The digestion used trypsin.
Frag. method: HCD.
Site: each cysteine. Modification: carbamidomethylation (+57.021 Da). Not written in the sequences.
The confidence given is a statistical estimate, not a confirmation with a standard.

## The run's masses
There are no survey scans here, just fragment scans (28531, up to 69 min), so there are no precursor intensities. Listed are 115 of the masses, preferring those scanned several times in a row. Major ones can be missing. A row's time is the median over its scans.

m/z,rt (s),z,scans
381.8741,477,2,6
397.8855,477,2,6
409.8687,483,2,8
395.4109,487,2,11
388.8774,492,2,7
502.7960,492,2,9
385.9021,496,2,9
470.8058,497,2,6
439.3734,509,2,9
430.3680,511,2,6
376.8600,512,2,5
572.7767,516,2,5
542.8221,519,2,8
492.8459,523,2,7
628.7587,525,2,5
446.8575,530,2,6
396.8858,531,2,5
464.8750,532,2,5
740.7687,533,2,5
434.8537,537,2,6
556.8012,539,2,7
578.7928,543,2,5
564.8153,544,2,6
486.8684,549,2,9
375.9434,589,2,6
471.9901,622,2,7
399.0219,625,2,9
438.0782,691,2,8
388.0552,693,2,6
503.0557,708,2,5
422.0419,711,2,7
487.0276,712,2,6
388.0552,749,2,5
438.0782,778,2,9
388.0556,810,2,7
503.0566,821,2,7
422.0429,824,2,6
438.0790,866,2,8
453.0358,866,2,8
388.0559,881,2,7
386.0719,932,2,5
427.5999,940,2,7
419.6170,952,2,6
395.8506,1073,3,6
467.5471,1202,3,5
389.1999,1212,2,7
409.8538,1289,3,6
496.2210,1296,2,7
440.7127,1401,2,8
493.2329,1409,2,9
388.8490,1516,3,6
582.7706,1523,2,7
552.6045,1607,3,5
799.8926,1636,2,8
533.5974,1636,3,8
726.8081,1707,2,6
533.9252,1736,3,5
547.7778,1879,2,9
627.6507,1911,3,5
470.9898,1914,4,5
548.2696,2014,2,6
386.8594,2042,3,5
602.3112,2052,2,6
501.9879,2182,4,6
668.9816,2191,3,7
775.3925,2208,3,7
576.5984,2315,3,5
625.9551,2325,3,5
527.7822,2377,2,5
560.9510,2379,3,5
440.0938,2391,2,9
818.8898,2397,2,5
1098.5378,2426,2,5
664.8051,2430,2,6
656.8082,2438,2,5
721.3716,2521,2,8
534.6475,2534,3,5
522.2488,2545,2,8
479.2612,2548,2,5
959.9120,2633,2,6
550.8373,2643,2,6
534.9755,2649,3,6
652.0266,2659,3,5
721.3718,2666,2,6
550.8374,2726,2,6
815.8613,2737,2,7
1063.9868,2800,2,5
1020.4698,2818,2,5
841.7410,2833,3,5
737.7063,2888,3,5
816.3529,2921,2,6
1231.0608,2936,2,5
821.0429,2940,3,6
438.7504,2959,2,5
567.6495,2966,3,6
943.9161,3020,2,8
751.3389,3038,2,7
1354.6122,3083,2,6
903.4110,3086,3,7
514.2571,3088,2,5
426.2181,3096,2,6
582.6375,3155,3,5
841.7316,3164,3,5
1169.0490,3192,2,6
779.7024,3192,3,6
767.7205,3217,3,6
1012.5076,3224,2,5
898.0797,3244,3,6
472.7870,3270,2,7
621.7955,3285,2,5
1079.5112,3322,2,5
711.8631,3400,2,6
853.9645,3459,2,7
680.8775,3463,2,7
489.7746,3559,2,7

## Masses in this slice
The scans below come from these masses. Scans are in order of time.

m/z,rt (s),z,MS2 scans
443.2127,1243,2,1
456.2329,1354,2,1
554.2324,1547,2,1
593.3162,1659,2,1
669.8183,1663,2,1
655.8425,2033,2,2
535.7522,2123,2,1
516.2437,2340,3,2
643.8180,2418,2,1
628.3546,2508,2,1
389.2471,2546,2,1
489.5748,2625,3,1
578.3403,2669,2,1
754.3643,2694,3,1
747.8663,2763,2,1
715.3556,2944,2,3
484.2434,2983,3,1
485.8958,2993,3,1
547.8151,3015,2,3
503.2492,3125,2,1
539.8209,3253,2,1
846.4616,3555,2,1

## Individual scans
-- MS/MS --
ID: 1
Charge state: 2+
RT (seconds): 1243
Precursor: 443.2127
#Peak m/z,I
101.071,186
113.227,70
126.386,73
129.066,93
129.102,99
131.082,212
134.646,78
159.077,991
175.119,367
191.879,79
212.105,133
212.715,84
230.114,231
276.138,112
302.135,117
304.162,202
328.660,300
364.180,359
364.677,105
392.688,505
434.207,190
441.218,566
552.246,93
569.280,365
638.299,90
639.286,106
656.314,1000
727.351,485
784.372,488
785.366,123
Interpreted peaks:
y5	656.314
b2	159.077
y3	441.218
y7++	392.688
y7	784.372
y6	727.351
y1	175.119
y4	569.280
y6++	364.180
y5++	328.660
b3	230.114
a2	131.082
y2	304.162
prec-H2O++	434.207
Imm-Q	101.071
b3-H2O	212.105
y4-H2O++	276.138
y5-NH3	639.286
internal-GA	129.066
y5-H2O	638.299
Possible identities:
1. TGASQHER | 99%

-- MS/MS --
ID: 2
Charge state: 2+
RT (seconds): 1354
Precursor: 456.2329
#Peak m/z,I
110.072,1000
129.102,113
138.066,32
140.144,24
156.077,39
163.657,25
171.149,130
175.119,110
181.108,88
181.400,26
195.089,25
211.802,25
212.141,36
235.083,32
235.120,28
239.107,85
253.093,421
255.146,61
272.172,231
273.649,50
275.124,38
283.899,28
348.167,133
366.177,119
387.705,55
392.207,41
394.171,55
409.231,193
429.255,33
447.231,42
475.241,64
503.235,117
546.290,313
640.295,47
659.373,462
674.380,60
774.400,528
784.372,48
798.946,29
Interpreted peaks:
Imm-H	110.072
y6	774.400
y5	659.373
b2	253.093
y4	546.290
y2	272.172
y3	409.231
b3-H2O	348.167
b3	366.177
b4	503.235
y1	175.119
a4	475.241
y2-NH3	255.146
y6++	387.705
y4++	273.649
b5	640.295
prec-H2O++	447.231
y3-NH3	392.207
internal-HH	275.124
b2-H2O	235.083
internal-HP	235.120
Possible identities:
1. HDIHHPR | 99%

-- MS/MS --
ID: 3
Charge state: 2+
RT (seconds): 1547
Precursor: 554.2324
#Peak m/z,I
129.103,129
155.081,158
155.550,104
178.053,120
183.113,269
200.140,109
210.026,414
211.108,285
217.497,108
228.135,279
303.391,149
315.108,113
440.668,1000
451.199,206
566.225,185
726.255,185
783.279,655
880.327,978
Interpreted peaks:
y8++	440.668
y8	880.327
y7	783.279
b2-NH3	211.108
b2	228.135
y4	451.199
y6	726.255
y5	566.225
internal-PG	155.081
y1-H2O	129.103
a2	200.140
Possible identities:
1. LNPGCDSCGK | 99%

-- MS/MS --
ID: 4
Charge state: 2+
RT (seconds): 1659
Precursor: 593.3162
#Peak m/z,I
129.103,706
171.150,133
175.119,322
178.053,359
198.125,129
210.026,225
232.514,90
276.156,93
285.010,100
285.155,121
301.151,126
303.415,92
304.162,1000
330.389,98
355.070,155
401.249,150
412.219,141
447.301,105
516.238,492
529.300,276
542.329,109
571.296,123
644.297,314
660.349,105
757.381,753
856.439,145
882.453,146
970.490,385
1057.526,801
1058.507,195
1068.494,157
Interpreted peaks:
y2	304.162
y9	1057.526
y6	757.381
y4	516.238
y8	970.490
y1	175.119
y5	644.297
b8	882.453
y7	856.439
b4-NH3	412.219
b2-H2O	198.125
internal-SNV	301.151
b5	542.329
Possible identities:
1. KSNVLQPDER | 99%

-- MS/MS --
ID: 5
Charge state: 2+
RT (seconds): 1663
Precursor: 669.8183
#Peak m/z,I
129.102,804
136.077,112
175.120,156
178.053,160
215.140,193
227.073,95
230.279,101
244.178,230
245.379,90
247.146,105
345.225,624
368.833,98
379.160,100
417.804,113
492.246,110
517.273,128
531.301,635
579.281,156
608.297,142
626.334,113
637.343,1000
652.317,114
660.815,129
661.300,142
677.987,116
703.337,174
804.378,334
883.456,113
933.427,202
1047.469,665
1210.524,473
Interpreted peaks:
y10	1047.469
y3	345.225
y11	1210.524
y8	804.378
y9	933.427
y7	703.337
y1	175.120
prec-NH3++	661.300
prec-H2O++	660.815
y5	517.273
Imm-Y	136.077
Possible identities:
1. KYNETGEGN[+0.9840]GLR | 99%

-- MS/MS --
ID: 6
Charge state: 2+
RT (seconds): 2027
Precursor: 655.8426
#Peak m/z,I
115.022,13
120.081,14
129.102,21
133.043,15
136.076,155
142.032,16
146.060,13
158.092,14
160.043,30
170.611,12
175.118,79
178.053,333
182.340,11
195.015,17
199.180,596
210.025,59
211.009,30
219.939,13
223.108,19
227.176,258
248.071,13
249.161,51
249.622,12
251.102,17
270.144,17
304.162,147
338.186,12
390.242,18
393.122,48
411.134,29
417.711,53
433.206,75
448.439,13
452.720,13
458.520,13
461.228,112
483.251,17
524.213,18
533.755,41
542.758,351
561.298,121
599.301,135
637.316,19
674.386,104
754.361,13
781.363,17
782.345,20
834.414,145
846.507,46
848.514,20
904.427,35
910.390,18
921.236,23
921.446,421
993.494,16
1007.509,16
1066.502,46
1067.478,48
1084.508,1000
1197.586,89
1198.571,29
Interpreted peaks:
y8	1084.508
a2	199.180
y7	921.446
y8++	542.758
b2	227.176
Imm-Y	136.076
y2	304.162
y6	834.414
y9++	599.301
y4	561.298
y7++	461.228
y5	674.386
y9	1197.586
y1	175.118
y3	433.206
y6++	417.711
y8-NH3	1067.478
internal-YSC-H2O	393.122
y8-H2O	1066.502
y8-H2O++	533.755
y7-NH3	904.427
internal-YSC	411.134
internal-YS-CO	223.108
b3	390.242
internal-IYSC	524.213
internal-YS	251.102
Imm-C(cam)	133.043
y1-NH3	158.092
y7-NH3++	452.720
internal-SC	248.071
Possible identities:
1. IIYSCLKEER | 99%

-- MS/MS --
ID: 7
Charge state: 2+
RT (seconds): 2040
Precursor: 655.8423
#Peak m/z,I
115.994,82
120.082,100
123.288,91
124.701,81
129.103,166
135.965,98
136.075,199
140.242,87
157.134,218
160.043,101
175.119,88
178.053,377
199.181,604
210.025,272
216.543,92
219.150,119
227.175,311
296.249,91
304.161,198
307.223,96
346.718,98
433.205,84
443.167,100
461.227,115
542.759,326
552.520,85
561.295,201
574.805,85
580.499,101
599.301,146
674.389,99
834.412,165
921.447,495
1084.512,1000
Same precursor as scan 6 and at about the same time. The peaks in common include scan 6's y4, y5, y6, y7, y7++, y8, y8++ and y9++.
Interpreted peaks:
y8	1084.512
a2	199.181
y7	921.447
y8++	542.759
b2	227.175
y4	561.295
Imm-Y	136.075
y2	304.161
y6	834.412
y9++	599.301
y7++	461.227
y5	674.389
y1	175.119
y3	433.205
Possible identities:
1. IIYSCLKEER | 99%

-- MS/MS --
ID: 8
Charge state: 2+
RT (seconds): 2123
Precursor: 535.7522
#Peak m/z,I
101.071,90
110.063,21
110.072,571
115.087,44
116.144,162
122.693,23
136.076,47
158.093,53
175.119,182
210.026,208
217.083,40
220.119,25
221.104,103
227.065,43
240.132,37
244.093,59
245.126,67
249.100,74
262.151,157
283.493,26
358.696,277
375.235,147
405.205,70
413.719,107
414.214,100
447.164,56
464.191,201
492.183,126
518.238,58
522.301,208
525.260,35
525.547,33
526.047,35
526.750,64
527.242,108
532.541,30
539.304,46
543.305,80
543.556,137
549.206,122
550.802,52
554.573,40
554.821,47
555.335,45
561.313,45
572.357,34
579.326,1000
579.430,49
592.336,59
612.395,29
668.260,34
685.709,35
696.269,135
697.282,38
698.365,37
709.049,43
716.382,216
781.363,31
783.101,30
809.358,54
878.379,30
Interpreted peaks:
y5	579.326
Imm-H	110.072
y6++	358.696
y6	716.382
y4	522.301
a4	464.191
y1	175.119
y2	262.151
y3	375.235
b6	696.269
b4	492.183
b5	549.206
prec-NH3++	527.242
y7-H2O++	413.719
y7-NH3++	414.214
Imm-Q	101.071
y2-NH3	245.126
prec-H2O++	526.750
internal-DQ	244.093
b7	809.358
y1-NH3	158.093
y5-H2O	561.313
b2	227.065
y6-H2O	698.365
a7	781.363
b8-H2O	878.379
Possible identities:
1. [-17.0265]-QDQHGFISR | 99%

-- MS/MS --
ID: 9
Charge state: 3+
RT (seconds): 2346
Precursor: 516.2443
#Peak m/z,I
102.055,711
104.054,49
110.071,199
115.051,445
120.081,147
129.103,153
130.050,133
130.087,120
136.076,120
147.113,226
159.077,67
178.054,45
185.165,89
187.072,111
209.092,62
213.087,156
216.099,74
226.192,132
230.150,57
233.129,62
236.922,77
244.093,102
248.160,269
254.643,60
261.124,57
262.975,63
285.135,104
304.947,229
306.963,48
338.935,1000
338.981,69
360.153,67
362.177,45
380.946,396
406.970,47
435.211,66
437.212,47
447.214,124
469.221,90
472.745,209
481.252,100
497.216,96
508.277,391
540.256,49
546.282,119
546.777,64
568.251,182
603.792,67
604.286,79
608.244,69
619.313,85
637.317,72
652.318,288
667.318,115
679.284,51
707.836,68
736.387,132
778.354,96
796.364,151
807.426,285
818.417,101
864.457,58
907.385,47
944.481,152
Interpreted peaks:
Imm-E	102.055
b2	115.051
y4	508.277
y11++	652.318
y7	807.426
y2	248.160
y1	147.113
y8++	472.745
Imm-H	110.071
internal-PDFHA	568.251
y1-H2O	129.103
y8	944.481
Imm-F	120.081
y6	736.387
Imm-Y	136.076
y1-NH3	130.087
y9++	546.282
internal-PDFHAV	667.318
b3	244.093
internal-PDFH	497.216
y5-H2O	619.313
a3	216.099
y5	637.317
y12-H2O++	707.836
y10++	603.792
internal-PDF	360.153
y4++	254.643
y2-H2O	230.150
internal-HAVE	437.212
Possible identities:
1. GGEPDFHAVEPYTK | 99%

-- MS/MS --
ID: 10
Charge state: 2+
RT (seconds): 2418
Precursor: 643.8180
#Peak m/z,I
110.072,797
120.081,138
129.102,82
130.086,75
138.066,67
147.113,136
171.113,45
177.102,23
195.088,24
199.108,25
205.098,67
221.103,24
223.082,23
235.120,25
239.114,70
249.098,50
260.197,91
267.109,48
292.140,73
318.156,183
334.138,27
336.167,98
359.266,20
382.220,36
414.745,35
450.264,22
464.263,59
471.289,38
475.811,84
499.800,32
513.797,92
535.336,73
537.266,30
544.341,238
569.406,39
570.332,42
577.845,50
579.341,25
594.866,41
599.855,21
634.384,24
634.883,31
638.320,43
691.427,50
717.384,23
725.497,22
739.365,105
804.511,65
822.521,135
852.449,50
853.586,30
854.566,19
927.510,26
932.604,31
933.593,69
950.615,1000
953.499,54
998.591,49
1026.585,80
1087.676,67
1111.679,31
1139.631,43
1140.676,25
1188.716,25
Interpreted peaks:
Imm-F	120.081
y1	147.113
y7	739.365
y1-H2O	129.102
y1-NH3	130.086
b2	205.098
y9	953.499
y8	852.449
y6	638.320
y5	537.266
b3	334.138
a2	177.102
Possible identities:
1. FGETLTTGTTMK | 90%

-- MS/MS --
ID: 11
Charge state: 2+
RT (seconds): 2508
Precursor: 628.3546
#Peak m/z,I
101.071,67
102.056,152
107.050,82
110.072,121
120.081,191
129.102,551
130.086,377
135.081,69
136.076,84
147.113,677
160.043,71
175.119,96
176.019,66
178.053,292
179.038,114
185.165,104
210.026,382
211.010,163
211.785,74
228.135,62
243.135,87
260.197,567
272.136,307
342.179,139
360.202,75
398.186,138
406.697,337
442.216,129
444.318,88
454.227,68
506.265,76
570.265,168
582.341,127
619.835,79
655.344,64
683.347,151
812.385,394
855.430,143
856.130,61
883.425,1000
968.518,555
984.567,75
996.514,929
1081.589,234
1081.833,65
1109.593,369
Interpreted peaks:
b8	883.425
b9	996.514
y1	147.113
y2	260.197
a9	968.518
y1-H2O	129.102
b7	812.385
y1-NH3	130.086
b10	1109.593
b7++	406.697
b2	272.136
y10-H2O	1081.589
b5	570.265
Imm-E	102.056
b6	683.347
a8	855.430
b6++	342.179
b7-NH3++	398.186
b8++	442.216
y4	444.318
internal-LE	243.135
prec-NH3++	619.835
y9	984.567
internal-NL	228.135
Possible identities:
1. RDPSNLEAILK | 99%

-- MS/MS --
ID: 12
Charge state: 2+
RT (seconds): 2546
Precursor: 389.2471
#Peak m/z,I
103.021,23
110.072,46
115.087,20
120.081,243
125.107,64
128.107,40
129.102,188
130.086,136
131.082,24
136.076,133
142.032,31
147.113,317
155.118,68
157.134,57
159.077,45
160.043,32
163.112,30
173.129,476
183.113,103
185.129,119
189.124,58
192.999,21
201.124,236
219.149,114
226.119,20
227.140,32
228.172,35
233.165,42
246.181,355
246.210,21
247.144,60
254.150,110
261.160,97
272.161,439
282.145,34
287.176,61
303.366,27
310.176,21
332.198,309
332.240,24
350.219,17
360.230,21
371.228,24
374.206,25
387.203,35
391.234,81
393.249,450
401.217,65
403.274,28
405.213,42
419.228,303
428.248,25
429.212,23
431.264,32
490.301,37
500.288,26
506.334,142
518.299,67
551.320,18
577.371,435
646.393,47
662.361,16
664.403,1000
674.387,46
Interpreted peaks:
y6	664.403
a2	173.129
y3	393.249
b3	272.161
y5	577.371
y2	246.181
y1	147.113
internal-AIF	332.198
internal-SAIF	419.228
Imm-F	120.081
b2	201.124
y1-H2O	129.102
y4	506.334
y1-NH3	130.086
internal-AI	185.129
internal-FV-CO	219.149
b3-H2O	254.150
b2-H2O	183.113
internal-IF	261.160
internal-FV	247.144
internal-AI-CO	157.134
y6-H2O	646.393
internal-SA	159.077
internal-IF-CO	233.165
y2-H2O	228.172
internal-AIFV	431.264
internal-SA-CO	131.082
internal-IFV	360.230
Possible identities:
1. LSAIFVK | 99%

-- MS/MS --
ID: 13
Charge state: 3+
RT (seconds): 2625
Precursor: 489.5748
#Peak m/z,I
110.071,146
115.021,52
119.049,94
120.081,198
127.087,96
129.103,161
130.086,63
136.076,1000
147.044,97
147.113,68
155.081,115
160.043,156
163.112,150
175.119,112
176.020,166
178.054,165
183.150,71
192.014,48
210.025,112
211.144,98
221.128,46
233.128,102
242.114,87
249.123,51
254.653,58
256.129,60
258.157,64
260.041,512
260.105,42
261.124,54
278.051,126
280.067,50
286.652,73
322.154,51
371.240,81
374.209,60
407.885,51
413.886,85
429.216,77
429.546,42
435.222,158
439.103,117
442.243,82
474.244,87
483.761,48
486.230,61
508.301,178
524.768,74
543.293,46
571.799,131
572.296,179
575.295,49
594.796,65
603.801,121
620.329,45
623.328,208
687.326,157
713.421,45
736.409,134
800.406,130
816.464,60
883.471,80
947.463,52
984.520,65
Interpreted peaks:
Imm-Y	136.076
y5-CH4SO	623.328
Imm-F	120.081
y4	572.296
y4-CH4SO	508.301
y11+++	435.222
y5	687.326
Imm-H	110.071
y6-CH4SO	736.409
y10-CH4SO++	571.799
y6	800.406
y10++	603.801
y1	175.119
a2	233.128
y7++	474.244
y7-CH4SO++	442.243
y3-CH4SO	371.240
y8++	524.768
y4++	286.652
y10-H2O++	594.796
y2-CH4SO	258.157
internal-PGT	256.129
y4-CH4SO++	254.653
b2	261.124
y7	947.463
y2	322.154
y9++	575.295
y9-CH4SO++	543.293
Possible identities:
1. YPGTTFIDHLM[+15.9949]R | 99%

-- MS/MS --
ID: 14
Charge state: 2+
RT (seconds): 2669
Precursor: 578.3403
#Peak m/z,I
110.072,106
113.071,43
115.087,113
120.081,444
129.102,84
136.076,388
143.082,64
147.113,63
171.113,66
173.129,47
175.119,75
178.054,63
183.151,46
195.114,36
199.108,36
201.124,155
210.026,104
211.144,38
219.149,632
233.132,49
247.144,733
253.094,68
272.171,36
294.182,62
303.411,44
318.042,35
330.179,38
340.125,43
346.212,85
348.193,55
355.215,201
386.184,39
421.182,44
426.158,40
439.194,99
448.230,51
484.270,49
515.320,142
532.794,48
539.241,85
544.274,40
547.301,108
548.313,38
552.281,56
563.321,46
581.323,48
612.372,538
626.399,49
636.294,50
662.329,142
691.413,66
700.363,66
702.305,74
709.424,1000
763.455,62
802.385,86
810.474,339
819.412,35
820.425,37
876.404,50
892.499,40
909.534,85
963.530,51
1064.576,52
Interpreted peaks:
y7	709.424
b2	247.144
a2	219.149
y6	612.372
Imm-F	120.081
y8	810.474
y7++	355.215
internal-VT	201.124
y5	515.320
b3	346.212
y9	909.534
y1-H2O	129.102
y7-H2O	691.413
internal-GL	171.113
y1	147.113
internal-FVT	348.193
internal-VT-CO	173.129
internal-PPPGLT	563.321
internal-FVT-H2O	330.179
internal-TP	199.108
internal-PP	195.114
Possible identities:
1. VFVTPPPGLTK | 99%

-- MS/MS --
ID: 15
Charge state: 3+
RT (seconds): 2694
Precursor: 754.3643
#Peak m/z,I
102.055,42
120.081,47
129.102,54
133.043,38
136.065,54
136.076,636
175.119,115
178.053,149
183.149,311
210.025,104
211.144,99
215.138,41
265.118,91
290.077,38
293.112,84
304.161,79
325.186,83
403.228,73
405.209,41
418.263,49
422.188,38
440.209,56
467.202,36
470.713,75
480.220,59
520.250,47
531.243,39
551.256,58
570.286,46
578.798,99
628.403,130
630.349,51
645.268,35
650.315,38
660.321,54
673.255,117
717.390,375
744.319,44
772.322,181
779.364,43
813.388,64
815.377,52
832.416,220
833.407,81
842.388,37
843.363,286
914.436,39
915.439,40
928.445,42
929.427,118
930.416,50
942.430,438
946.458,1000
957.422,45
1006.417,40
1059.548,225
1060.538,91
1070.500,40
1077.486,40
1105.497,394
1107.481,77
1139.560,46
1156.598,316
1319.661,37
Interpreted peaks:
y8	946.458
Imm-Y	136.076
b9	942.430
b10	1105.497
y6	717.390
y10	1156.598
internal-PI-CO	183.149
b8	843.363
y9	1059.548
y7	832.416
b7	772.322
y8-NH3	929.427
b6	673.255
y1	175.119
internal-PI	211.144
y10++	578.798
a2	265.118
b2	293.112
internal-PIN	325.186
y2	304.161
y3	403.228
y11++	660.321
y7-NH3	815.377
y5	630.349
y10-NH3	1139.560
y10-NH3++	570.286
Imm-E	102.055
y8-H2O	928.445
a9 13C	915.439
a9	914.436
b8++	422.188
y11	1319.661
Possible identities:
1. YEAGDHVAVYPINDSNLVER | 99%

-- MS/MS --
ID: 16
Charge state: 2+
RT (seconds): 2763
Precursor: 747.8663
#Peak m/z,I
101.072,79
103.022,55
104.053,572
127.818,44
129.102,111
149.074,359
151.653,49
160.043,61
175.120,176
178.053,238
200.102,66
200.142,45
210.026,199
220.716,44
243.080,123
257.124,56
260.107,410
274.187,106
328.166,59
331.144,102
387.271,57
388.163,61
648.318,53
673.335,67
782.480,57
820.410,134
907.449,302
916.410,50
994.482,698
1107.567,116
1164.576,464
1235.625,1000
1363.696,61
Interpreted peaks:
y11	1235.625
y8	994.482
Imm-M	104.053
y10	1164.576
b2	260.107
y7	907.449
y1	175.120
y6	820.410
b2-NH3	243.080
y9	1107.567
y2	274.187
b3	331.144
Imm-Q	101.072
y12-H2O++	673.335
internal-QA	200.102
y12	1363.696
b4	388.163
y3	387.271
internal-QAG	257.124
Possible identities:
1. MQAGLSSCCLLVR | 99%

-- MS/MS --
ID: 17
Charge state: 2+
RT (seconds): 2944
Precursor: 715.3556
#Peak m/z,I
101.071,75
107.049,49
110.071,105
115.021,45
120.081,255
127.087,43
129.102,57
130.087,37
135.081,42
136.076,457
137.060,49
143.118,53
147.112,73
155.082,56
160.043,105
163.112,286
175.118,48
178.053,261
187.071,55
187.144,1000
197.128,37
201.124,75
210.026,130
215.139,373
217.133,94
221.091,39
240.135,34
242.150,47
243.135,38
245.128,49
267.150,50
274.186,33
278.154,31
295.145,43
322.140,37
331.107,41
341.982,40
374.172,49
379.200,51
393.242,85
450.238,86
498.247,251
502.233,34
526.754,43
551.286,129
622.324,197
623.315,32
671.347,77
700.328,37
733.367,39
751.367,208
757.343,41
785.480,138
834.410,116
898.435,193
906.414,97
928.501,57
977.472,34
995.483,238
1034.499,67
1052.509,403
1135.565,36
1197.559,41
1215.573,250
Interpreted peaks:
a2	187.144
Imm-Y	136.076
y10	1052.509
b2	215.139
Imm-F	120.081
y9++	498.247
y11	1215.573
y9	995.483
y7	751.367
y6	622.324
y8	898.435
y5	551.286
internal-PF-CO	217.133
y4	450.238
y1	147.112
y10-H2O	1034.499
y1-H2O	129.102
internal-GP	155.082
y3	379.200
internal-PF	245.128
internal-PFE	374.172
y10++	526.754
internal-GP-CO	127.087
y11-H2O	1197.559
internal-YG	221.091
b2-H2O	197.128
y1-NH3	130.087
y9-H2O	977.472
y2	278.154
Possible identities:
1. TLYGPFEATATMK | 99%

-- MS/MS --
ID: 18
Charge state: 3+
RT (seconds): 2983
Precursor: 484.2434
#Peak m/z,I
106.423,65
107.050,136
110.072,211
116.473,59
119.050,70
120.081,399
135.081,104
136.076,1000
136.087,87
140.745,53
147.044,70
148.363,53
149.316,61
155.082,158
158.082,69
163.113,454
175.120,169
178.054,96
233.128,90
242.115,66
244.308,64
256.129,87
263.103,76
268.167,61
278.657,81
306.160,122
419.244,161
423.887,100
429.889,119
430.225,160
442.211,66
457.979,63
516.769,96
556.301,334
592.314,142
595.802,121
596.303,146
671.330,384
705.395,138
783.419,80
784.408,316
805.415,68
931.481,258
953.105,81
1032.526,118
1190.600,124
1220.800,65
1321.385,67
Compared with scan 13, the neutral mass is about 15.99 Da lighter. Shared peaks include that scan's y1. Moved by the same mass, divided by the ion's charge: scan 13's y2 to 306.160, y4 to 556.301, y4++ to 278.657, y5 to 671.330, y6 to 784.408.
Interpreted peaks:
Imm-Y	136.076
Imm-F	120.081
y5	671.330
y4	556.301
y6	784.408
y7	931.481
Imm-H	110.072
y1	175.120
y3	419.244
y11+++ 13C	430.225
internal-PG	155.082
y10++ 13C	596.303
y10	1190.600
y2	306.160
y10++	595.802
y11+++	429.889
y8	1032.526
y8++	516.769
a2	233.128
internal-PGT	256.129
y4++	278.657
Possible identities:
1. YPGTTFIDHLMR | 99%

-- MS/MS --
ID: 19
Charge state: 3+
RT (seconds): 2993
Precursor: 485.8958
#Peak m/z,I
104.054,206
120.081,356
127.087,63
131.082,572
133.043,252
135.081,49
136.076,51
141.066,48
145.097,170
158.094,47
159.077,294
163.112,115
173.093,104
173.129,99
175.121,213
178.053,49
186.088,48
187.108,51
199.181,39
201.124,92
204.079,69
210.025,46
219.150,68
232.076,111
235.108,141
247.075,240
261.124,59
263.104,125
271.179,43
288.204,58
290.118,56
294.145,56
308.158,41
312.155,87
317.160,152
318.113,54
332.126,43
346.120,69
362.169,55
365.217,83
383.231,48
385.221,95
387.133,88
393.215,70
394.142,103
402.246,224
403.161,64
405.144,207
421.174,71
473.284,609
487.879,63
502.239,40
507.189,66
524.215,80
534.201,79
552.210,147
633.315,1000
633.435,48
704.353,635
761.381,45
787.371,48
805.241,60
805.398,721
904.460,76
Interpreted peaks:
y5	633.315
y7	805.398
y6	704.353
y4	473.284
a2	131.082
Imm-F	120.081
b2	159.077
Imm-C(cam)	133.043
internal-MD	247.075
y3	402.246
y1	175.121
b4	405.144
Imm-M	104.054
internal-TA-CO	145.097
y5++	317.160
b5	552.210
internal-DF-CO	235.108
internal-DF	263.104
internal-AC	232.076
internal-TA	173.093
internal-MDF	394.142
internal-VT-CO	173.129
y3-NH3	385.221
internal-VT	201.124
b4-H2O	387.133
a5	524.215
b5-H2O	534.201
y8	904.460
internal-CAN	346.120
internal-AC-CO	204.079
y2	288.204
b3	290.118
internal-DFV	362.169
internal-AMD	318.113
internal-AN	186.088
b2-H2O	141.066
y1-NH3	158.094
y2-NH3	271.179
Possible identities:
1. SAMDFVTACANIR | 99%

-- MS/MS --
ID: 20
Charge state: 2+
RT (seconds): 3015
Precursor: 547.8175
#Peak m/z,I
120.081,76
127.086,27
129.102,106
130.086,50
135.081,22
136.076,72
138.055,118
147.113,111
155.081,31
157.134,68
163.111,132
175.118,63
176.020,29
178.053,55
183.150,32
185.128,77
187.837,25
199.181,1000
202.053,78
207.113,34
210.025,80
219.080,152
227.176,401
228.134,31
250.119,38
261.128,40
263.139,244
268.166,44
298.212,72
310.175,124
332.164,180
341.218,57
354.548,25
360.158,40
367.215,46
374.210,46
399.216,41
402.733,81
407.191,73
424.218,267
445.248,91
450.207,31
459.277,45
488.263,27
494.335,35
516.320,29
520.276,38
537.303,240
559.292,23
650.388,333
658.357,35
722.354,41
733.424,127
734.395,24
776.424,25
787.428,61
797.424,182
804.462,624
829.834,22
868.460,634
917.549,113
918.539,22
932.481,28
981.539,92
Interpreted peaks:
a2	199.181
y7	868.460
y7-CH4SO	804.462
b2	227.176
y5	650.388
y3	424.218
y4	537.303
y6	797.424
internal-LAM[+15.9949]	332.164
internal-AM[+15.9949]	219.080
y6-CH4SO	733.424
y2	310.175
y8-CH4SO	917.549
y1	147.113
y1-H2O	129.102
y8	981.539
b4	445.248
internal-LA	185.128
y3-NH3	407.191
b3	298.212
Imm-Y	136.076
internal-LA-CO	157.134
internal-LLN	341.218
y1-NH3	130.086
internal-M[+15.9949]LL	374.210
y6-CH4SO++	367.215
y6++	399.216
internal-M[+15.9949]L	261.128
y4-NH3	520.276
b5-CH4SO	494.335
internal-LN	228.134
Possible identities:
1. LLAM[+15.9949]LLNYK | 99%

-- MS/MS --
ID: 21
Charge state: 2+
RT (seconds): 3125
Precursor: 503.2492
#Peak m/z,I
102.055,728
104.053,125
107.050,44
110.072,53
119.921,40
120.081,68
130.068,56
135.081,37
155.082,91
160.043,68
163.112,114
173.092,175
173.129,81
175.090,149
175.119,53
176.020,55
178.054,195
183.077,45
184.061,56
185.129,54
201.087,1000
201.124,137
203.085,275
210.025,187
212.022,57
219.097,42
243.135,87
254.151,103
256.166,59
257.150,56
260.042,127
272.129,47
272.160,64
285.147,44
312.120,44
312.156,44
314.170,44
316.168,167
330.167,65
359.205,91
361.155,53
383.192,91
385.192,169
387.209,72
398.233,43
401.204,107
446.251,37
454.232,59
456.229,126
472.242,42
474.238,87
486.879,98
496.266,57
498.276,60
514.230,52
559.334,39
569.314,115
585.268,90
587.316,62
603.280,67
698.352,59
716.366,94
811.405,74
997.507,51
Interpreted peaks:
y2-H2O	201.087
Imm-E	102.055
b2	203.085
b3	316.168
a2	175.090
b5-H2O	456.229
Imm-M	104.053
b6-H2O	569.314
internal-ASLE	401.204
internal-IAS-H2O	254.151
b7	716.366
b5	474.238
b4	387.209
internal-SLE	330.167
internal-IAS	272.160
b6	587.316
b7-H2O	698.352
internal-AIA	256.166
y3-H2O	272.129
internal-SLE-H2O	312.156
internal-LEA	314.170
y2	219.097
Possible identities:
1. MAIASLEAEA | 95%

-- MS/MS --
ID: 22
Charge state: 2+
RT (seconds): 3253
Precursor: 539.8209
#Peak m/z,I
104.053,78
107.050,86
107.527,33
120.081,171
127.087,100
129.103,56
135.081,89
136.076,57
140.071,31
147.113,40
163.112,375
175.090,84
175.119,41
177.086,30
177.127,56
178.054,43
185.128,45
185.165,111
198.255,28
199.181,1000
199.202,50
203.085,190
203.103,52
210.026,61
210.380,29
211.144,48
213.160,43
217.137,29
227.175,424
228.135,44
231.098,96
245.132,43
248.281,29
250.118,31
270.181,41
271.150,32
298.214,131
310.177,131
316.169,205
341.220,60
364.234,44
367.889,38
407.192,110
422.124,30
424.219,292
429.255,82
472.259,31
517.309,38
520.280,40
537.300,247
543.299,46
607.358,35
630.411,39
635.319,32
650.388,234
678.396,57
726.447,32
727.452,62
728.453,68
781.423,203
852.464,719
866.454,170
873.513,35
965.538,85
Compared with scan 20, this peptide measures about 15.99 Da lighter. Recurring here: that scan's b2, b3, y1, y2, y3, y4 and y5. Moved by the same mass: that scan's b4 to 429.255, y6 to 781.423, y7 to 852.464, y8 to 965.538.
Interpreted peaks:
a2	199.181
y7	852.464
b2	227.175
y3	424.219
y4	537.300
y5	650.388
internal-LAM	316.169
y6	781.423
internal-AM	203.085
y2	310.177
b3	298.214
y3-NH3	407.192
y8	965.538
internal-AM-CO	175.090
b4	429.255
Imm-M	104.053
internal-LLN	341.220
Imm-Y	136.076
y1-H2O	129.103
internal-LA	185.128
internal-LN	228.135
internal-ML	245.132
y1	147.113
y4-NH3	520.280
internal-MLLN	472.259
internal-ML-CO	217.137
Possible identities:
1. LLAMLLNYK | 99%

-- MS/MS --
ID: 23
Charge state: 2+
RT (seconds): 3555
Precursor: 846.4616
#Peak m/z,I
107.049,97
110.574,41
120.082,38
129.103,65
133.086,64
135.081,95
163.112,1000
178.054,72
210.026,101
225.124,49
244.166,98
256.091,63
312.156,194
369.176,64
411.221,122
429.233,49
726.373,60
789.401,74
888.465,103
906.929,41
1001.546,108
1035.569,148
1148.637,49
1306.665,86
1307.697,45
Interpreted peaks:
y9	1001.546
y8	888.465
y2	244.166
y12	1306.665
y7	789.401
y1-H2O	129.103
y10	1148.637
Imm-F	120.082
Possible identities:
1. RDLGTFLVESLSEPK isolated at M+1 | 85%

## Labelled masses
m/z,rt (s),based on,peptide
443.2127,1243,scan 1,TGASQHER
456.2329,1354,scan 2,HDIHHPR
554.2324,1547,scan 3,LNPGCDSCGK
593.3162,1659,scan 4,KSNVLQPDER
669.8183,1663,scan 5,KYNETGEGN[+0.9840]GLR
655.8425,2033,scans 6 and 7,IIYSCLKEER
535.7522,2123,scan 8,[-17.0265]-QDQHGFISR
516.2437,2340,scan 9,GGEPDFHAVEPYTK
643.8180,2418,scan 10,FGETLTTGTTMK
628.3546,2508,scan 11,RDPSNLEAILK
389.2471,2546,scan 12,LSAIFVK
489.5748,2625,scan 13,YPGTTFIDHLM[+15.9949]R
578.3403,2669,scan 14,VFVTPPPGLTK
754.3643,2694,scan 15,YEAGDHVAVYPINDSNLVER
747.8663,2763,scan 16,MQAGLSSCCLLVR
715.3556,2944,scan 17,TLYGPFEATATMK
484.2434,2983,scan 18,YPGTTFIDHLMR
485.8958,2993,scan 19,SAMDFVTACANIR
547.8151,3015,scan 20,LLAM[+15.9949]LLNYK
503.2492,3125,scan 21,MAIASLEAEA
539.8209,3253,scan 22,LLAMLLNYK
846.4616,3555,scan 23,RDLGTFLVESLSEPK isolated at M+1